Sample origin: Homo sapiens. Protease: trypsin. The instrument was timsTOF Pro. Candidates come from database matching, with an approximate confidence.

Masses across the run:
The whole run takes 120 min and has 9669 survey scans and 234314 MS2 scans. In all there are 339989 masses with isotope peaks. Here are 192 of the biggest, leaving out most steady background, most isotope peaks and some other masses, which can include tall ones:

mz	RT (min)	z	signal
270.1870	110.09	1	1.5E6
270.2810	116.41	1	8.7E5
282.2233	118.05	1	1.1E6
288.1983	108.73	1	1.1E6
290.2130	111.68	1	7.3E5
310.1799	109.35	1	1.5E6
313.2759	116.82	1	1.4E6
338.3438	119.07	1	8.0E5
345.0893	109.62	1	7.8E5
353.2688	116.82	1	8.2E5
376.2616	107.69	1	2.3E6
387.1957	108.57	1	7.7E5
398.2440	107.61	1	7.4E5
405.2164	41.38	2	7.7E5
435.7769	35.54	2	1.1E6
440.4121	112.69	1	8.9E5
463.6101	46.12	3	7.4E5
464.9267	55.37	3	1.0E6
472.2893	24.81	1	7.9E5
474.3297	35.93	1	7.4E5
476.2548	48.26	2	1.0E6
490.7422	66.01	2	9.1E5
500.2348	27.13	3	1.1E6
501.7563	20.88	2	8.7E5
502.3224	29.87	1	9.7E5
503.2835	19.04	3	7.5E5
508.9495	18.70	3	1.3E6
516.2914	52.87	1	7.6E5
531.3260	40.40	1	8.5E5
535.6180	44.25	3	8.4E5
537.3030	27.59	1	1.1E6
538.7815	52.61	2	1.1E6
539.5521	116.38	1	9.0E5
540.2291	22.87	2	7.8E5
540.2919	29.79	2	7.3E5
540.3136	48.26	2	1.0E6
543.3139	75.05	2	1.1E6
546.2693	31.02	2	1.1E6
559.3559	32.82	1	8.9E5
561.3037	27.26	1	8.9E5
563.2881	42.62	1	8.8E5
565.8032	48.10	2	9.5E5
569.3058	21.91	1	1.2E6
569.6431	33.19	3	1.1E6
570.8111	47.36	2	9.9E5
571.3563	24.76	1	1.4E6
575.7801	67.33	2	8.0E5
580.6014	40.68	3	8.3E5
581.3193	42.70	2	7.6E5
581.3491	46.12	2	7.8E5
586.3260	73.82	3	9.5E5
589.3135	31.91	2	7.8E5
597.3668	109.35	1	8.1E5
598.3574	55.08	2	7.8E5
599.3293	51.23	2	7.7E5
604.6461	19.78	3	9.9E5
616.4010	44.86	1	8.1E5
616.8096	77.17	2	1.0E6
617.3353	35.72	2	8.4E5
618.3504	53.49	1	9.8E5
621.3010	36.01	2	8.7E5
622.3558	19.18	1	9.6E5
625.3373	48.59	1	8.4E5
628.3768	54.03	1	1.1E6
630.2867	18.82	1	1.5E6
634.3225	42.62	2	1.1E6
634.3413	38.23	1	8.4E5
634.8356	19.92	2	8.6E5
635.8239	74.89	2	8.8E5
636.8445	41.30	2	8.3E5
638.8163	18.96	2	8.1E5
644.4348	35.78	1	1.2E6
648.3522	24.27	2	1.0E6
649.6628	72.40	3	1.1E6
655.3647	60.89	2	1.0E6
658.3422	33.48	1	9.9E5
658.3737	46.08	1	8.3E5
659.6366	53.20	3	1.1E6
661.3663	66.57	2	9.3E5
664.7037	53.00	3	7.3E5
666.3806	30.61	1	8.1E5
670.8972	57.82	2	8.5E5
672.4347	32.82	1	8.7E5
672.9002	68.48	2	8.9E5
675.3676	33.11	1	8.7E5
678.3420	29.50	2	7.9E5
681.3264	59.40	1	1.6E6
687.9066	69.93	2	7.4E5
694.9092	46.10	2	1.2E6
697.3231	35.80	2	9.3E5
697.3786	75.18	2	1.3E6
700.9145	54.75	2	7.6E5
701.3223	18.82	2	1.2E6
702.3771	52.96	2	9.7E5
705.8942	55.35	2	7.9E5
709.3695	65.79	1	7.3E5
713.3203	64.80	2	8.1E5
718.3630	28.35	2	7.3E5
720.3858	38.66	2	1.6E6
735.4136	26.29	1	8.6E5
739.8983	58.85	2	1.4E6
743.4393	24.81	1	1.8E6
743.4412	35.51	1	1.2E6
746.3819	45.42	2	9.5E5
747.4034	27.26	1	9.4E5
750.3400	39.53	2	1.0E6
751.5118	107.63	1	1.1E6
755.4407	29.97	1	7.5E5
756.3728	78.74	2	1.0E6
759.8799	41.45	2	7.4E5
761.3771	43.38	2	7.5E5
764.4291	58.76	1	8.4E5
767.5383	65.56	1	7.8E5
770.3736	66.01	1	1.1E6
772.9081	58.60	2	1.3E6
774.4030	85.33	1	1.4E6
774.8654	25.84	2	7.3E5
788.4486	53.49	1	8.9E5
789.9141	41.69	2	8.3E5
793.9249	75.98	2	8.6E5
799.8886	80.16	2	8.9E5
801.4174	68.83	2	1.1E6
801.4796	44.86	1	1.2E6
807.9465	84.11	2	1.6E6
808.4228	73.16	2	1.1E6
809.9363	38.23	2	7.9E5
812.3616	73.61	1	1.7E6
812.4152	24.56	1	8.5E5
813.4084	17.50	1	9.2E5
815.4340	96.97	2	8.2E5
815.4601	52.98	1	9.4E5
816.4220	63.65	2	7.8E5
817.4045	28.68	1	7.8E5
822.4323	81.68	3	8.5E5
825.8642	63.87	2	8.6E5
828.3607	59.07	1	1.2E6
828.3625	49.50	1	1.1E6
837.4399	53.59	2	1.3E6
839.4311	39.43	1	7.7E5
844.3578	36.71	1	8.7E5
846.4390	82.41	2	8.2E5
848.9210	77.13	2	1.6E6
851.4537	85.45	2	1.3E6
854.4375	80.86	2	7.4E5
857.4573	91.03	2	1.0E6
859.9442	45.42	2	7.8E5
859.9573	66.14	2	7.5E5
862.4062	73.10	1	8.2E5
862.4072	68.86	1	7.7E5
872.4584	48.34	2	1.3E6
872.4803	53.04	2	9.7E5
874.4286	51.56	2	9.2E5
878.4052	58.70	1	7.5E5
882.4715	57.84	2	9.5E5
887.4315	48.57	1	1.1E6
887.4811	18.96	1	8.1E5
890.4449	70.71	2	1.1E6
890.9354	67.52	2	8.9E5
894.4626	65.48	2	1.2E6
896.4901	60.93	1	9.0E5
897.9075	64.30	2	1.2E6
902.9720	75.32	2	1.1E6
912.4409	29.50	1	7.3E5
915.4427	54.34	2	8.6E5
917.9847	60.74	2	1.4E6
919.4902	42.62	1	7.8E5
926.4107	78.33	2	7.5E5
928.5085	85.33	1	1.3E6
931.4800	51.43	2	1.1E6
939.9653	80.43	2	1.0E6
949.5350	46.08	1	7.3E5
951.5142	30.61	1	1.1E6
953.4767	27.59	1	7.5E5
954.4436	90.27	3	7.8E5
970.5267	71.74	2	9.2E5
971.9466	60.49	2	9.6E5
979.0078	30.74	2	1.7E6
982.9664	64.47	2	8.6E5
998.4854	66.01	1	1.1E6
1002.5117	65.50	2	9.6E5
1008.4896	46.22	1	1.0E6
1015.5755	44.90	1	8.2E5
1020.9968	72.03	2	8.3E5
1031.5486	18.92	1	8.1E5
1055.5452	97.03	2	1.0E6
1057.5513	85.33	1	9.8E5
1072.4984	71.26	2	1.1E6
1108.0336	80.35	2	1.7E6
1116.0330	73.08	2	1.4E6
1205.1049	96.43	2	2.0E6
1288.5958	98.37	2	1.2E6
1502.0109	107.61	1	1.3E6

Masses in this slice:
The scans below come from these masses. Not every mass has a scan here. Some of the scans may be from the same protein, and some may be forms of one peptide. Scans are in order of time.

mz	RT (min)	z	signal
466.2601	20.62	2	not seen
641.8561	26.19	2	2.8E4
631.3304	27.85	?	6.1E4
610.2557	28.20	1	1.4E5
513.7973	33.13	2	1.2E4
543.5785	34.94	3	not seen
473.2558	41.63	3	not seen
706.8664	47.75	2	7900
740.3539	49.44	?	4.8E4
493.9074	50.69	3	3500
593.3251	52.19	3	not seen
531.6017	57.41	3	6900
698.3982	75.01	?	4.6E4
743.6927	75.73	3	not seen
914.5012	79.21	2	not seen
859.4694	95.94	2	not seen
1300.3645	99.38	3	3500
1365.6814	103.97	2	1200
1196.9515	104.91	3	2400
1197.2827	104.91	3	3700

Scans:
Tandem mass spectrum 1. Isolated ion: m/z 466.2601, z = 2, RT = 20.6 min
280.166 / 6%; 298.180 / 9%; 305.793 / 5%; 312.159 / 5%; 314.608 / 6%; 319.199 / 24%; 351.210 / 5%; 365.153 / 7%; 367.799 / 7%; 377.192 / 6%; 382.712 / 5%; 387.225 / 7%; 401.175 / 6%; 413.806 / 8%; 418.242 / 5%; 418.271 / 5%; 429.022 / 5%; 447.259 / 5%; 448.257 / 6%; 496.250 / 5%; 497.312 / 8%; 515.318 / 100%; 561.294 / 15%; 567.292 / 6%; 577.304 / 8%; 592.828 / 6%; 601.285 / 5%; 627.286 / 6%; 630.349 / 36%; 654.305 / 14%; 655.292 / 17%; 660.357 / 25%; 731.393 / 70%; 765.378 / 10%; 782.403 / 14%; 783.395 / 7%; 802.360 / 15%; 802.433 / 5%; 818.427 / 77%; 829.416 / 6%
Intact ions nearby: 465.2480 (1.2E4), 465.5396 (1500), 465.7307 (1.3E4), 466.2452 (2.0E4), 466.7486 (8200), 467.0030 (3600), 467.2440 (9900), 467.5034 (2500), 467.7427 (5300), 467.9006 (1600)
Fragment assignments: int DPV at 312.159, y3 at 319.199, y4 at 418.271, b5-H2O at 496.250, y5-H2O at 497.312, y5 at 515.318, y6 at 630.349, y7 at 731.393, y8 at 818.427
Candidate: LSTDPVTAK
Confidence: 99%

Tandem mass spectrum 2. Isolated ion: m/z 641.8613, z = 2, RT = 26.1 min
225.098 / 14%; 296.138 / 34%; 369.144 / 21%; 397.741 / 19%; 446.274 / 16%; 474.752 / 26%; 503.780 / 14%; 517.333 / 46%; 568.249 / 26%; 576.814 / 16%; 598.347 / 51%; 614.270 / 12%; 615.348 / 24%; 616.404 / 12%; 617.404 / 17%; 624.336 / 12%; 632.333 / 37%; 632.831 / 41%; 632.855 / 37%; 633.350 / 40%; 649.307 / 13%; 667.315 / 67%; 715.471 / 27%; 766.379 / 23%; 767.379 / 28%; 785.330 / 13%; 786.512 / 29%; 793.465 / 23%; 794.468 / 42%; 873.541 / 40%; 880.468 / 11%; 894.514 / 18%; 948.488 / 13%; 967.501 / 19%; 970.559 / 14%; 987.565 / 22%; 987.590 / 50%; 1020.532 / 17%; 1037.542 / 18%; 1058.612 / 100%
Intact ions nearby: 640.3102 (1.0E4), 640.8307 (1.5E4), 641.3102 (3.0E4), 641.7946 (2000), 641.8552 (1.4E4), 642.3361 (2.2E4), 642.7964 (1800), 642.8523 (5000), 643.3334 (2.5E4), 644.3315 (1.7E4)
Fragment assignments: b2 at 225.098, b3 at 296.138, b10-H2O²⁺ at 474.752, y5 at 517.333, b6 at 568.249, y12²⁺ at 598.347, y6 at 616.404, precursor-H2O²⁺ at 632.855, precursor-NH3²⁺ at 633.350, b7-H2O at 649.307, b7 at 667.315, y7 at 715.471, b8 at 766.379, y8 at 786.512, y9 at 873.541, b10-H2O at 948.488, y10-NH3 at 970.559, y10 at 987.590, b11 at 1037.542, y11 at 1058.612
Candidate: SHANSAVVLSAVK
Confidence: 99%

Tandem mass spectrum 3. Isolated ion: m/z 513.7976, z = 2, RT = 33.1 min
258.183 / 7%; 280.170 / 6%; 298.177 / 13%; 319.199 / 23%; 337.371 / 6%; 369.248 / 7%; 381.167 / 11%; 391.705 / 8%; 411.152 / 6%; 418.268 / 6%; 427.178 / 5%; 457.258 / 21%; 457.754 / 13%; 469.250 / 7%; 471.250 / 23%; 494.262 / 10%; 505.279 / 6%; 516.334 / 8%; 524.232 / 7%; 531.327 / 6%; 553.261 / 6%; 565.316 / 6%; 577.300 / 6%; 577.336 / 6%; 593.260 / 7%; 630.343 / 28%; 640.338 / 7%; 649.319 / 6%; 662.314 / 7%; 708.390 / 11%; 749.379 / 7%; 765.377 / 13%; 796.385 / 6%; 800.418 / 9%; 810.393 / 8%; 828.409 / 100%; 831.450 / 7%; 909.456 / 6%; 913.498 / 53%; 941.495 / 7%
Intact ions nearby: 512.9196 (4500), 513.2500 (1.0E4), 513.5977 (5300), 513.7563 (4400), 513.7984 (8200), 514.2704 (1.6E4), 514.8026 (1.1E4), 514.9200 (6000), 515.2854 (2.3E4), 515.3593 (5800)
Against scan 1, the neutral mass is about 95.07 Da heavier. The peaks in common include that scan's y3, y4 and y6. Shifted by that mass: scan 1's y8 to 913.498 (y9 here).
Fragment assignments: int PVT at 298.177, y3 at 319.199, y8-H2O²⁺ at 391.705, y4 at 418.268, y9²⁺ at 457.258, b5-H2O at 494.262, precursor-NH3²⁺ at 505.279, y6 at 630.343, b7 at 708.390, y8 at 800.418, y9 at 913.498
Candidate: LLST(-18.01)DPVTAK
Confidence: 55%
Could also be: LLS(-18.01)TDPVTAK (prob. 35%); another sequence or form (prob. 10%)

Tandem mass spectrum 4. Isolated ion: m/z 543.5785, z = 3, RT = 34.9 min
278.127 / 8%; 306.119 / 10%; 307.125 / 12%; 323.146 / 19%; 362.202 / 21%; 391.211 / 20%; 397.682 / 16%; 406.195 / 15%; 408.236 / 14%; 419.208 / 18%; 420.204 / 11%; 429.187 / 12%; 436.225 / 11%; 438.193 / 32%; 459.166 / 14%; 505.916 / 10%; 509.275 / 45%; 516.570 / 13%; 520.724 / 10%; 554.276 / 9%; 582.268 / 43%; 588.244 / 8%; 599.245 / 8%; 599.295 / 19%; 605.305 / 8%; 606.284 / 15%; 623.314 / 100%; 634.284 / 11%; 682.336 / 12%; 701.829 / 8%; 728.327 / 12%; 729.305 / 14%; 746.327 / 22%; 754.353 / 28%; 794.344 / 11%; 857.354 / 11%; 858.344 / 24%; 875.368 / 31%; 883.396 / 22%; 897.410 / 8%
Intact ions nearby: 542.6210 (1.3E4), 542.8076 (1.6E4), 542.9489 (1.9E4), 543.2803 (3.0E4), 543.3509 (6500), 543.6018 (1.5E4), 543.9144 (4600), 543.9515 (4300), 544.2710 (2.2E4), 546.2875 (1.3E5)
Fragment assignments: b3-NH3 at 306.119, b3 at 323.146, y3 at 362.202, a4 at 408.236, b7-H2O²⁺ at 429.187, b4 at 436.225, b7²⁺ at 438.193, y4 at 509.275, b5-NH3 at 582.268, y9-H2O²⁺ at 588.244, b5 at 599.295, y5-H2O at 605.305, y5-NH3 at 606.284, y5 at 623.314, b6-NH3 at 729.305, b6 at 746.327, y6 at 754.353, b7-H2O at 857.354, b7-NH3 at 858.344, b7 at 875.368, y7 at 883.396
Candidate: QGHIYM(+15.99)EMNFTNK
Confidence: 99%

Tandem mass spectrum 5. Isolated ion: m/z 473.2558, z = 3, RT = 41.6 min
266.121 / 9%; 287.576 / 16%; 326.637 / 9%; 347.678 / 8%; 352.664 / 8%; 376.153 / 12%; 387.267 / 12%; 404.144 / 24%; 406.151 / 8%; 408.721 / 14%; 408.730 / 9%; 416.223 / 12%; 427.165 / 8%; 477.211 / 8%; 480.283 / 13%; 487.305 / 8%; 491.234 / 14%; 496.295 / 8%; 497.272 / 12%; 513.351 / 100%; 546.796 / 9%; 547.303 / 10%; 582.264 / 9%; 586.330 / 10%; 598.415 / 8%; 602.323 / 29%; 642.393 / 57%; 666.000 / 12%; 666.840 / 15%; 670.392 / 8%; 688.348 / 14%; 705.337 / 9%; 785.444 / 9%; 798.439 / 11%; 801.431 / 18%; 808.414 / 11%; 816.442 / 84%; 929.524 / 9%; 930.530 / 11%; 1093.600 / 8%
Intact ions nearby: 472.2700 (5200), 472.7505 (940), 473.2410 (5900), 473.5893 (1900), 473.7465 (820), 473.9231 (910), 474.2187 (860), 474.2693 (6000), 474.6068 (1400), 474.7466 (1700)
Fragment assignments: int T(-18.01)EY at 376.153, y6²⁺ at 408.721, y4 at 513.351, y8²⁺ at 546.796, y8²⁺ isotope at 547.303, b5 at 602.323, y5 at 642.393, y6-H2O at 798.439, y6 at 816.442, y7 at 929.524
Candidate: IT(-18.01)EYLC(+71.04)EPLRK
Confidence: 60%
Could also be: ITE(-18.01)YLC(+71.04)EPLRK (prob. 30%)

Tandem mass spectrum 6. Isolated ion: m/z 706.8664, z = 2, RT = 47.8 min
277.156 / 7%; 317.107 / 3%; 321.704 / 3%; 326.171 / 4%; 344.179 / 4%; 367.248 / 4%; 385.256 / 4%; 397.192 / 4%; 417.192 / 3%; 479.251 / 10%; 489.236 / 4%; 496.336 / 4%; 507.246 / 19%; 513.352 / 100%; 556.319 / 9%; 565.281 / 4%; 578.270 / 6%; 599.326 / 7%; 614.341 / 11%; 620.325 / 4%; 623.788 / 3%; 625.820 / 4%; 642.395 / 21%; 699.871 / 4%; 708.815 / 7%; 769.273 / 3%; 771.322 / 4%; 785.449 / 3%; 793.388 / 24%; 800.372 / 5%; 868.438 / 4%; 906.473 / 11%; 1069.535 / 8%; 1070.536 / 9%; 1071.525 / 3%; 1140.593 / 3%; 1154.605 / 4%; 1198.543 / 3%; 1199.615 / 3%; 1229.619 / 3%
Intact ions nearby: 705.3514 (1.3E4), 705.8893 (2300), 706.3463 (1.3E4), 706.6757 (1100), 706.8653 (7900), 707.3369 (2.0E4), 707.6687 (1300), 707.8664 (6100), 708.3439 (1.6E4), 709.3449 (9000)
Fragment assignments: int YL at 277.156, y5²⁺ at 321.704, b3-H2O at 326.171, b3 at 344.179, int PLR at 367.248, y6²⁺ at 397.192, a4 at 479.251, b4-H2O at 489.236, b4 at 507.246, y4 at 513.352, b5 at 620.325, y5 at 642.395, b6 at 771.322, y6 at 793.388, y7 at 906.473, y8 at 1069.535, y8 isotope at 1070.536
Candidate: ITEYLC(+47.98)EPLRK
Confidence: 90%

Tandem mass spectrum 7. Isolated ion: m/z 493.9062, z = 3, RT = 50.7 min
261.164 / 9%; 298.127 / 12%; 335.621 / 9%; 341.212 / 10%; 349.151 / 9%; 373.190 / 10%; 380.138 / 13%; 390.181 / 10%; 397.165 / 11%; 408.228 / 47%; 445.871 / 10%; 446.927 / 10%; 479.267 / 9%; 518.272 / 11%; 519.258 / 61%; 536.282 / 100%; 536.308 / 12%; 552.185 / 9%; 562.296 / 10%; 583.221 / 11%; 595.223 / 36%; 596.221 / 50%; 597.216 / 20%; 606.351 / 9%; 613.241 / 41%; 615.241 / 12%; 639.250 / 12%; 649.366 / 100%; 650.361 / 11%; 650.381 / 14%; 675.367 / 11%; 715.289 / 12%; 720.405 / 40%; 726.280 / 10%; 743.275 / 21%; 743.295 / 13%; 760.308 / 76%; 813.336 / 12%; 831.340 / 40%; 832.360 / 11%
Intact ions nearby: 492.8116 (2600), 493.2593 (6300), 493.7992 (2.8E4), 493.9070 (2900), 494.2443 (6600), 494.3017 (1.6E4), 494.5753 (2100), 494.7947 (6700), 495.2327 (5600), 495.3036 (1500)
Fragment assignments: b3-NH3 at 380.138, b3 at 397.165, y3 at 408.228, y4-H2O at 518.272, y4-NH3 at 519.258, y4 at 536.282, b5 at 613.241, y5 at 649.366, y6 at 720.405, b6-NH3 at 743.275, b6 at 760.308, b7-H2O at 813.336, b7 at 831.340
Candidate: QHMTDFAIQFNK
Confidence: 99%

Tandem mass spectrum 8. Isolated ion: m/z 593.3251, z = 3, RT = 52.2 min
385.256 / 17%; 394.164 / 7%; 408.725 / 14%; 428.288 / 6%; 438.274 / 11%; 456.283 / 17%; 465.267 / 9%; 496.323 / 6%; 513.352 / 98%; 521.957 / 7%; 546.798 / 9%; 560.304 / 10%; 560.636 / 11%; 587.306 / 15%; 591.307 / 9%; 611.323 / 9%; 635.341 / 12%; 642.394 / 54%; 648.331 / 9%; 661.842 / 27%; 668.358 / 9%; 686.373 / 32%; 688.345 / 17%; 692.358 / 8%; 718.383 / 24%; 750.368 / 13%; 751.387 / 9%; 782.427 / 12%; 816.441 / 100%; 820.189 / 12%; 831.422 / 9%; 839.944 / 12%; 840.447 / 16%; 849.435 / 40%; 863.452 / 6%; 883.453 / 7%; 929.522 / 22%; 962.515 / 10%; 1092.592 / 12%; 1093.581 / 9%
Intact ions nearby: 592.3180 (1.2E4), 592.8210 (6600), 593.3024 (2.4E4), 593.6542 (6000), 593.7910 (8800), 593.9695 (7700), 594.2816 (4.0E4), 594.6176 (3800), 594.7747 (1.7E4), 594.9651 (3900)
Fragment assignments: int TEY at 394.164, y6²⁺ at 408.725, a4 at 428.288, b4-H2O at 438.274, b4 at 456.283, y7²⁺ at 465.267, y4-NH3 at 496.323, y4 at 513.352, y12³⁺ at 521.957, y8²⁺ at 546.798, y9²⁺ at 611.323, y5 at 642.394, y10²⁺ at 661.842, b6-H2O at 668.358, b6 at 686.373, y11²⁺ at 718.383, y12²⁺ at 782.427, y6 at 816.441, b7-H2O at 831.422, y13²⁺ at 839.944, y13²⁺ isotope at 840.447, b7 at 849.435, y7 at 929.522, b8 at 962.515, y8 at 1092.592
Candidate: VDKITEYLC(+71.04)EPLRK
Confidence: 99%

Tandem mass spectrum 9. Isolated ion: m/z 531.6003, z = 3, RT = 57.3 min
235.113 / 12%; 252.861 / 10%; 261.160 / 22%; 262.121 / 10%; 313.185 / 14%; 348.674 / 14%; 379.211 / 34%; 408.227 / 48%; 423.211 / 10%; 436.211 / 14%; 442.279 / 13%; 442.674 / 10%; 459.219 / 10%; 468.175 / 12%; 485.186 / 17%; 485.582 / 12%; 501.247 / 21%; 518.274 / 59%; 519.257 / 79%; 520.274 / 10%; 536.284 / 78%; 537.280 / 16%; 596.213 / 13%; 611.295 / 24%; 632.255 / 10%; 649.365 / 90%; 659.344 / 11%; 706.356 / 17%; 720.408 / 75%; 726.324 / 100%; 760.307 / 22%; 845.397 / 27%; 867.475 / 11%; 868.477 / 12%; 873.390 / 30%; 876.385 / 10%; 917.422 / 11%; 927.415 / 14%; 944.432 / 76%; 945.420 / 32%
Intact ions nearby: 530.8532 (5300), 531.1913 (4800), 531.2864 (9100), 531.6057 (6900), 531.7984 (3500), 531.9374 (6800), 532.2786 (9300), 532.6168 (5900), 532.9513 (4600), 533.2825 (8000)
Against scan 7, this peptide measures about 113.08 Da heavier. The peaks in common include that scan's y3, y4, y5 and y6. Moved by the same mass: scan 7's b5 to 726.324 (b6 here), b6 to 873.390 (b7 here), b7 to 944.432 (b8 here).
Fragment assignments: y2 at 261.160, int FN at 262.121, int AIQ at 313.185, b3 at 379.211, y3 at 408.227, int HMTD at 485.186, y4-H2O at 518.274, y4-NH3 at 519.257, y4 at 536.284, b5 at 611.295, y5 at 649.365, y6 at 720.408, b6 at 726.324, a7 at 845.397, y7 at 867.475, y7 isotope at 868.477, b7 at 873.390, b8-NH3 at 927.415, b8 at 944.432
Candidate: LQHMTDFAIQFNK
Confidence: 99%

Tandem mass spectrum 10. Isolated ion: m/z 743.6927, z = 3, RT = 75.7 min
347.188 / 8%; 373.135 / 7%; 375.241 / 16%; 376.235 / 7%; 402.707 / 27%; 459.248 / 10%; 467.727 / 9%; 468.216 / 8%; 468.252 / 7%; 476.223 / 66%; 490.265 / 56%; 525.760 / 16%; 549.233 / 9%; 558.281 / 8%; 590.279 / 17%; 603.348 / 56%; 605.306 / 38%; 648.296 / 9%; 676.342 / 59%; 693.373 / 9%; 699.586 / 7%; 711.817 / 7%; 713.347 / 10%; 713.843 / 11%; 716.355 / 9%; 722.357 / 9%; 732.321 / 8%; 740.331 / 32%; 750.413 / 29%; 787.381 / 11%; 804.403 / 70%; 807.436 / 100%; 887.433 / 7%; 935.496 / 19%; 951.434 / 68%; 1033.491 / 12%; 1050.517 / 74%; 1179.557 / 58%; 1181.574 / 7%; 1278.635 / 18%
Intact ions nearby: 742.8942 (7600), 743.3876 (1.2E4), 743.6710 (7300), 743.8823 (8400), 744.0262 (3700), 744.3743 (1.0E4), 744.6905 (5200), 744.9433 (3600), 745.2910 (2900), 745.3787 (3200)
Fragment assignments: int EDQ at 373.135, y3 at 375.241, y8-H2O²⁺ at 459.248, y8²⁺ at 468.252, b8²⁺ at 476.223, y4 at 490.265, b9²⁺ at 525.760, b10²⁺ at 590.279, y5 at 603.348, b12²⁺ at 711.817, b13²⁺ at 740.331, y6 at 750.413, y7 at 807.436, y8 at 935.496, b8 at 951.434, b9-NH3 at 1033.491, b9 at 1050.517, b10 at 1179.557, y11 at 1278.635
Candidate: (+27.99)-LHDINAQMVEDQGFLDSLR
Confidence: 35%
Could also be: another sequence or form (prob. 65%)

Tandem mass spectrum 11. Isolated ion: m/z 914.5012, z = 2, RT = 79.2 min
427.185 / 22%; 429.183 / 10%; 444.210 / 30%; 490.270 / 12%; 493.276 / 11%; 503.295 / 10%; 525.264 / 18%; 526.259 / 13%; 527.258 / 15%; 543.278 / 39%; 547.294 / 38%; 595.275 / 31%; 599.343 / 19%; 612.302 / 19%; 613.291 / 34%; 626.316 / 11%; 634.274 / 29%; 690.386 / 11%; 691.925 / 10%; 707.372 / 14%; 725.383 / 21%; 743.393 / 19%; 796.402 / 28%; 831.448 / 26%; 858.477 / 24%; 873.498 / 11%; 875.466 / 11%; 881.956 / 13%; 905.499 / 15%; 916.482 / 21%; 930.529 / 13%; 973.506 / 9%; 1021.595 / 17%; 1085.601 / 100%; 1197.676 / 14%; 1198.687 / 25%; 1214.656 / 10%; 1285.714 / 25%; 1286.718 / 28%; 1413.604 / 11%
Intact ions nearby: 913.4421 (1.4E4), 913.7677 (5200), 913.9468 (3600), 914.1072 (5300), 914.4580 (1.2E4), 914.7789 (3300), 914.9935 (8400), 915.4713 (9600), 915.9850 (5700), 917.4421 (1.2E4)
Fragment assignments: b4-NH3 at 427.185, b4 at 444.210, y4 at 490.270, b5-H2O at 525.264, b5 at 543.278, y5 at 547.294, b6-H2O at 612.302, b7-H2O at 725.383, b7 at 743.393, y8 at 875.466, precursor-H2O²⁺ at 905.499, y10 at 1085.601, y11 at 1198.687, y12 at 1285.714, y12 isotope at 1286.718
Candidate: QSIDVSLPLNTLGPVM(+15.99)K
Confidence: 80%
Could also be: QSIDVSLPLNTLGP(+15.99)VMK (prob. 10%)

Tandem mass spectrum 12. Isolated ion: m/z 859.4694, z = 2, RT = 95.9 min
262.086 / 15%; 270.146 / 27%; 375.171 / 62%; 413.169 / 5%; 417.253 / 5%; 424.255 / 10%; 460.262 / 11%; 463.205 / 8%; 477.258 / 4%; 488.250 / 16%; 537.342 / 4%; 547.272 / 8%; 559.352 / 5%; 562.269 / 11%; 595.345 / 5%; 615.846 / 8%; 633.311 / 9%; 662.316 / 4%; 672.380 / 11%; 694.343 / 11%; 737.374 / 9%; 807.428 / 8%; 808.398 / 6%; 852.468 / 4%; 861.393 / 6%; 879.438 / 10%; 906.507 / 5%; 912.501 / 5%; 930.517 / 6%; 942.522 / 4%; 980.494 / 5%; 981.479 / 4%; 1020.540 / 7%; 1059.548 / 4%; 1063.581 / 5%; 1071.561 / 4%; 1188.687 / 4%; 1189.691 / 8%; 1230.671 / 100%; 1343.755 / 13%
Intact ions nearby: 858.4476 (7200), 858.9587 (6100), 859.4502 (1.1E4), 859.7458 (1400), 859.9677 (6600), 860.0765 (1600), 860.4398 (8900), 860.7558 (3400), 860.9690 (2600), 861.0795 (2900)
Fragment assignments: b2 at 262.086, b3 at 375.171, int PLNV at 424.255, a4 at 460.262, b4 at 488.250, int PLNVL at 537.342, y5 at 547.272, y11²⁺ at 615.846, y12²⁺ at 672.380, y6 at 694.343, y7 at 807.428, y8 at 906.507, y9 at 1020.540, y11 at 1230.671, y12 at 1343.755
Candidate: SC(+71.04)LIPLNVLFVEDGK
Confidence: 99%

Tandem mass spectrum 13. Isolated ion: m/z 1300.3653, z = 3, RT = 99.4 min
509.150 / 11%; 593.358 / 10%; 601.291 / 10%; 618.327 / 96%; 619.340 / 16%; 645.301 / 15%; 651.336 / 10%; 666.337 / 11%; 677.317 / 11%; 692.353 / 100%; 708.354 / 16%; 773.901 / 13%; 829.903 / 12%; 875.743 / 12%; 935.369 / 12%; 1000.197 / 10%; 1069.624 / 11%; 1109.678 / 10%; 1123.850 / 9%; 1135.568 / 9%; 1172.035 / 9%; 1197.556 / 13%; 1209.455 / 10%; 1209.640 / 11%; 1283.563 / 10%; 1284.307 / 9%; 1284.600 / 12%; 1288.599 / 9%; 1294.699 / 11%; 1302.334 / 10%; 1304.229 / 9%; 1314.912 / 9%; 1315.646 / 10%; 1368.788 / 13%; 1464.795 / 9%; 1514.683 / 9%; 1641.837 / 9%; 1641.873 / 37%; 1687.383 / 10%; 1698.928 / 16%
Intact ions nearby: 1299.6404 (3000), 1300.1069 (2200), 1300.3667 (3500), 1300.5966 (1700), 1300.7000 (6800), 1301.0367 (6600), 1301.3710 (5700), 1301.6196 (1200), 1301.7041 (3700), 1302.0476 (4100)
Fragment assignments: b6-NH3 at 601.291, b6 at 618.327, y10 at 1069.624, precursor-NH3³⁺ at 1294.699, y13 at 1368.788
Candidate: NSFGVIPSTPLAIHTPLMPNQSIDVSLPLNTLGPVMK
Confidence: 60%
Could also be: another sequence or form (prob. 40%)

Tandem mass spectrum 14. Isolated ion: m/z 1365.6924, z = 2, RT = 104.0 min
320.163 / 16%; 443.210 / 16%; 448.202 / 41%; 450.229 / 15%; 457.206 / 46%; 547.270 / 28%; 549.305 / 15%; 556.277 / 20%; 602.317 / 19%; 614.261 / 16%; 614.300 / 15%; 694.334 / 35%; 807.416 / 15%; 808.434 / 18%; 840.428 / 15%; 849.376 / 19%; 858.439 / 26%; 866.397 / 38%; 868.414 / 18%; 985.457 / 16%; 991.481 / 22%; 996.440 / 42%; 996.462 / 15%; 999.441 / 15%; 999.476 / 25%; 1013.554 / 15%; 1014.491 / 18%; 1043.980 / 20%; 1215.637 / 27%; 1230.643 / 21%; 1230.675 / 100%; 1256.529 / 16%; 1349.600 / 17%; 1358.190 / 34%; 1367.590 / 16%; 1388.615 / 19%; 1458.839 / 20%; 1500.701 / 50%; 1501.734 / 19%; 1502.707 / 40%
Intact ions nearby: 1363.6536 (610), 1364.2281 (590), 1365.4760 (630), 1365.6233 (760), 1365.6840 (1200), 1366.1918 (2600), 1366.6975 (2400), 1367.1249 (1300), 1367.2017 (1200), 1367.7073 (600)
Relative to scan 12, this peptide measures about 1012.45 Da heavier. Shared peaks include that scan's y5, y6, y7 and y11. Shifted by that mass: that scan's b4 to 1500.701 (b12 here).
Fragment assignments: y4 at 448.202, b4 at 457.206, y5 at 547.270, b5 at 556.277, y6 at 694.334, y7 at 807.416, b7-NH3 at 849.376, b7 at 866.397, b8-NH3 at 996.440, y11 at 1230.675, b10-H2O at 1256.529, b12 at 1500.701
Candidate: NNIDVFYFSC(+71.04)LIPLNVLFVEDGK
Confidence: 90%

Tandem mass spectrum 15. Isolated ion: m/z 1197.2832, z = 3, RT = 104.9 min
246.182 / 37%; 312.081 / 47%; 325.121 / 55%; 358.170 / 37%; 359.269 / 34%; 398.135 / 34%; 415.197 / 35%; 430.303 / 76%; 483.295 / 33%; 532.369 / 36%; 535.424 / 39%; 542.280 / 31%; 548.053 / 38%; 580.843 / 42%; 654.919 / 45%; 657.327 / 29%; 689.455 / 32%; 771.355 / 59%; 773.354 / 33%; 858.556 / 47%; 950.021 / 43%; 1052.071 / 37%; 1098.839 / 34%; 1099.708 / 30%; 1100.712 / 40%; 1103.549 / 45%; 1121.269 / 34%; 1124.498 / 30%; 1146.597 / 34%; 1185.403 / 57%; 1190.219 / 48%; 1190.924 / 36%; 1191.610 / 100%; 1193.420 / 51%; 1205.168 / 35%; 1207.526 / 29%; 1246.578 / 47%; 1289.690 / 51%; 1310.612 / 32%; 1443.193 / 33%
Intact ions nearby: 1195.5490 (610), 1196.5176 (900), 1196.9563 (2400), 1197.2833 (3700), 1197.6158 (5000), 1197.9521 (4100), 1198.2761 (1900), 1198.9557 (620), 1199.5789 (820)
Fragment assignments: y2 at 246.182, y3 at 359.269, y4 at 430.303, y12-H2O²⁺ at 654.919, b7 at 771.355, y8 at 858.556, y10 at 1099.708, y10 isotope at 1100.712
Candidate: IDNADELLESFLEGFHDESTQVQLTLLTAIVK at M+1
Confidence: 45%
Could also be: IDNADELLESFLEGFHDESTQ(+0.98)VQLTLLTAIVK (prob. 5%); another sequence or form (prob. 50%)

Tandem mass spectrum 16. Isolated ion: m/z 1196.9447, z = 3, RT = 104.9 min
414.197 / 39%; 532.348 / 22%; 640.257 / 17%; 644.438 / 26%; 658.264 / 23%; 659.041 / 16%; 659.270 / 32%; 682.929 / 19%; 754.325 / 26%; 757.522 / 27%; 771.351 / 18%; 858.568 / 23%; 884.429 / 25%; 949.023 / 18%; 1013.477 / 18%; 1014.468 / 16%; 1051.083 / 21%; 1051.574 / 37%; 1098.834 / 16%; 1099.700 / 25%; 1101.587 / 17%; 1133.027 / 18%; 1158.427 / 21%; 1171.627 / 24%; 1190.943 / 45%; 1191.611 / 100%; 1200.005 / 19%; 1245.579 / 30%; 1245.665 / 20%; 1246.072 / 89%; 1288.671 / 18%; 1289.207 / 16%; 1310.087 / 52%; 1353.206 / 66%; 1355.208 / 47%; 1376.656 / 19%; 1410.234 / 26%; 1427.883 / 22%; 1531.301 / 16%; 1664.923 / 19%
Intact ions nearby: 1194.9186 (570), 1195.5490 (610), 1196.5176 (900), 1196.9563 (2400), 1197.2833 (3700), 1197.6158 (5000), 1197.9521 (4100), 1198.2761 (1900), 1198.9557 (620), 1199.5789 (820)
Fragment assignments: b4 at 414.197, b6-H2O at 640.257, y6 at 644.438, b6 at 658.264, b7-NH3 at 754.325, y7 at 757.522, b7 at 771.351, y8 at 858.568, b8 at 884.429, b9 at 1013.477, y10 at 1099.700, y21²⁺ at 1171.627, precursor-H2O³⁺ at 1190.943, b22²⁺ at 1245.579, y23²⁺ at 1288.671, y24²⁺ at 1353.206, y13 at 1427.883
Candidate: IDNADELLESFLEGFHDESTQVQLTLLTAIVK
Confidence: 90%

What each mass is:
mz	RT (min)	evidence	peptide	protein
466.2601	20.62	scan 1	LSTDPVTAK	AP2B1
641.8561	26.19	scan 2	SHANSAVVLSAVK	AP2B1 (or a close relative)
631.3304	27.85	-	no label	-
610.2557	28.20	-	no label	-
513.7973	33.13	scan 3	LLST(-18.01)DPVTAK (site uncertain)	AP2B1
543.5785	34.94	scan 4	QGHIYM(+15.99)EMNFTNK	AP2B1
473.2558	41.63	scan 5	IT(-18.01)EYLC(+71.04)EPLRK (site uncertain)	AP2B1 (or a close relative)
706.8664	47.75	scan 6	ITEYLC(+47.98)EPLRK	AP2B1 (or a close relative)
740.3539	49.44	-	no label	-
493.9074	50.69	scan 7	QHMTDFAIQFNK	AP2B1
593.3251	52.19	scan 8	VDKITEYLC(+71.04)EPLRK	AP2B1 (or a close relative)
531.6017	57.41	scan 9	LQHMTDFAIQFNK	AP2B1
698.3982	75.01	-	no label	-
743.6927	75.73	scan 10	(+27.99)-LHDINAQMVEDQGFLDSLR (only a guess)	AP2B1, if the peptide is right
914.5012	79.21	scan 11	QSIDVSLPLNTLGPVM(+15.99)K (site uncertain)	AP2B1
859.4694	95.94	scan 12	SC(+71.04)LIPLNVLFVEDGK	AP2B1
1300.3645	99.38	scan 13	NSFGVIPSTPLAIHTPLMPNQSIDVSLPLNTLGPVMK (uncertain)	AP2B1, if the peptide is right
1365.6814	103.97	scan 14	NNIDVFYFSC(+71.04)LIPLNVLFVEDGK	AP2B1
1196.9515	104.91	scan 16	IDNADELLESFLEGFHDESTQVQLTLLTAIVK	AP2B1
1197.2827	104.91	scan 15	IDNADELLESFLEGFHDESTQVQLTLLTAIVK at M+1 (only a guess)	AP2B1, if the peptide is right

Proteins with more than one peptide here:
- Scans 1, 2, 3, 4, 5, 6, 7, 8, 9, 11, 12, 14 and 16: 12 peptides of AP-2 complex subunit beta (AP2B1, P63010). These scans cover residues 115-128, 249-261, 459-490, 529-538, 733-745, 747-759, 780-796 and 809-831 of its 937 residues. 3 of the peptides could also come from a close relative. Scans 10, 13 and 15 may belong here too.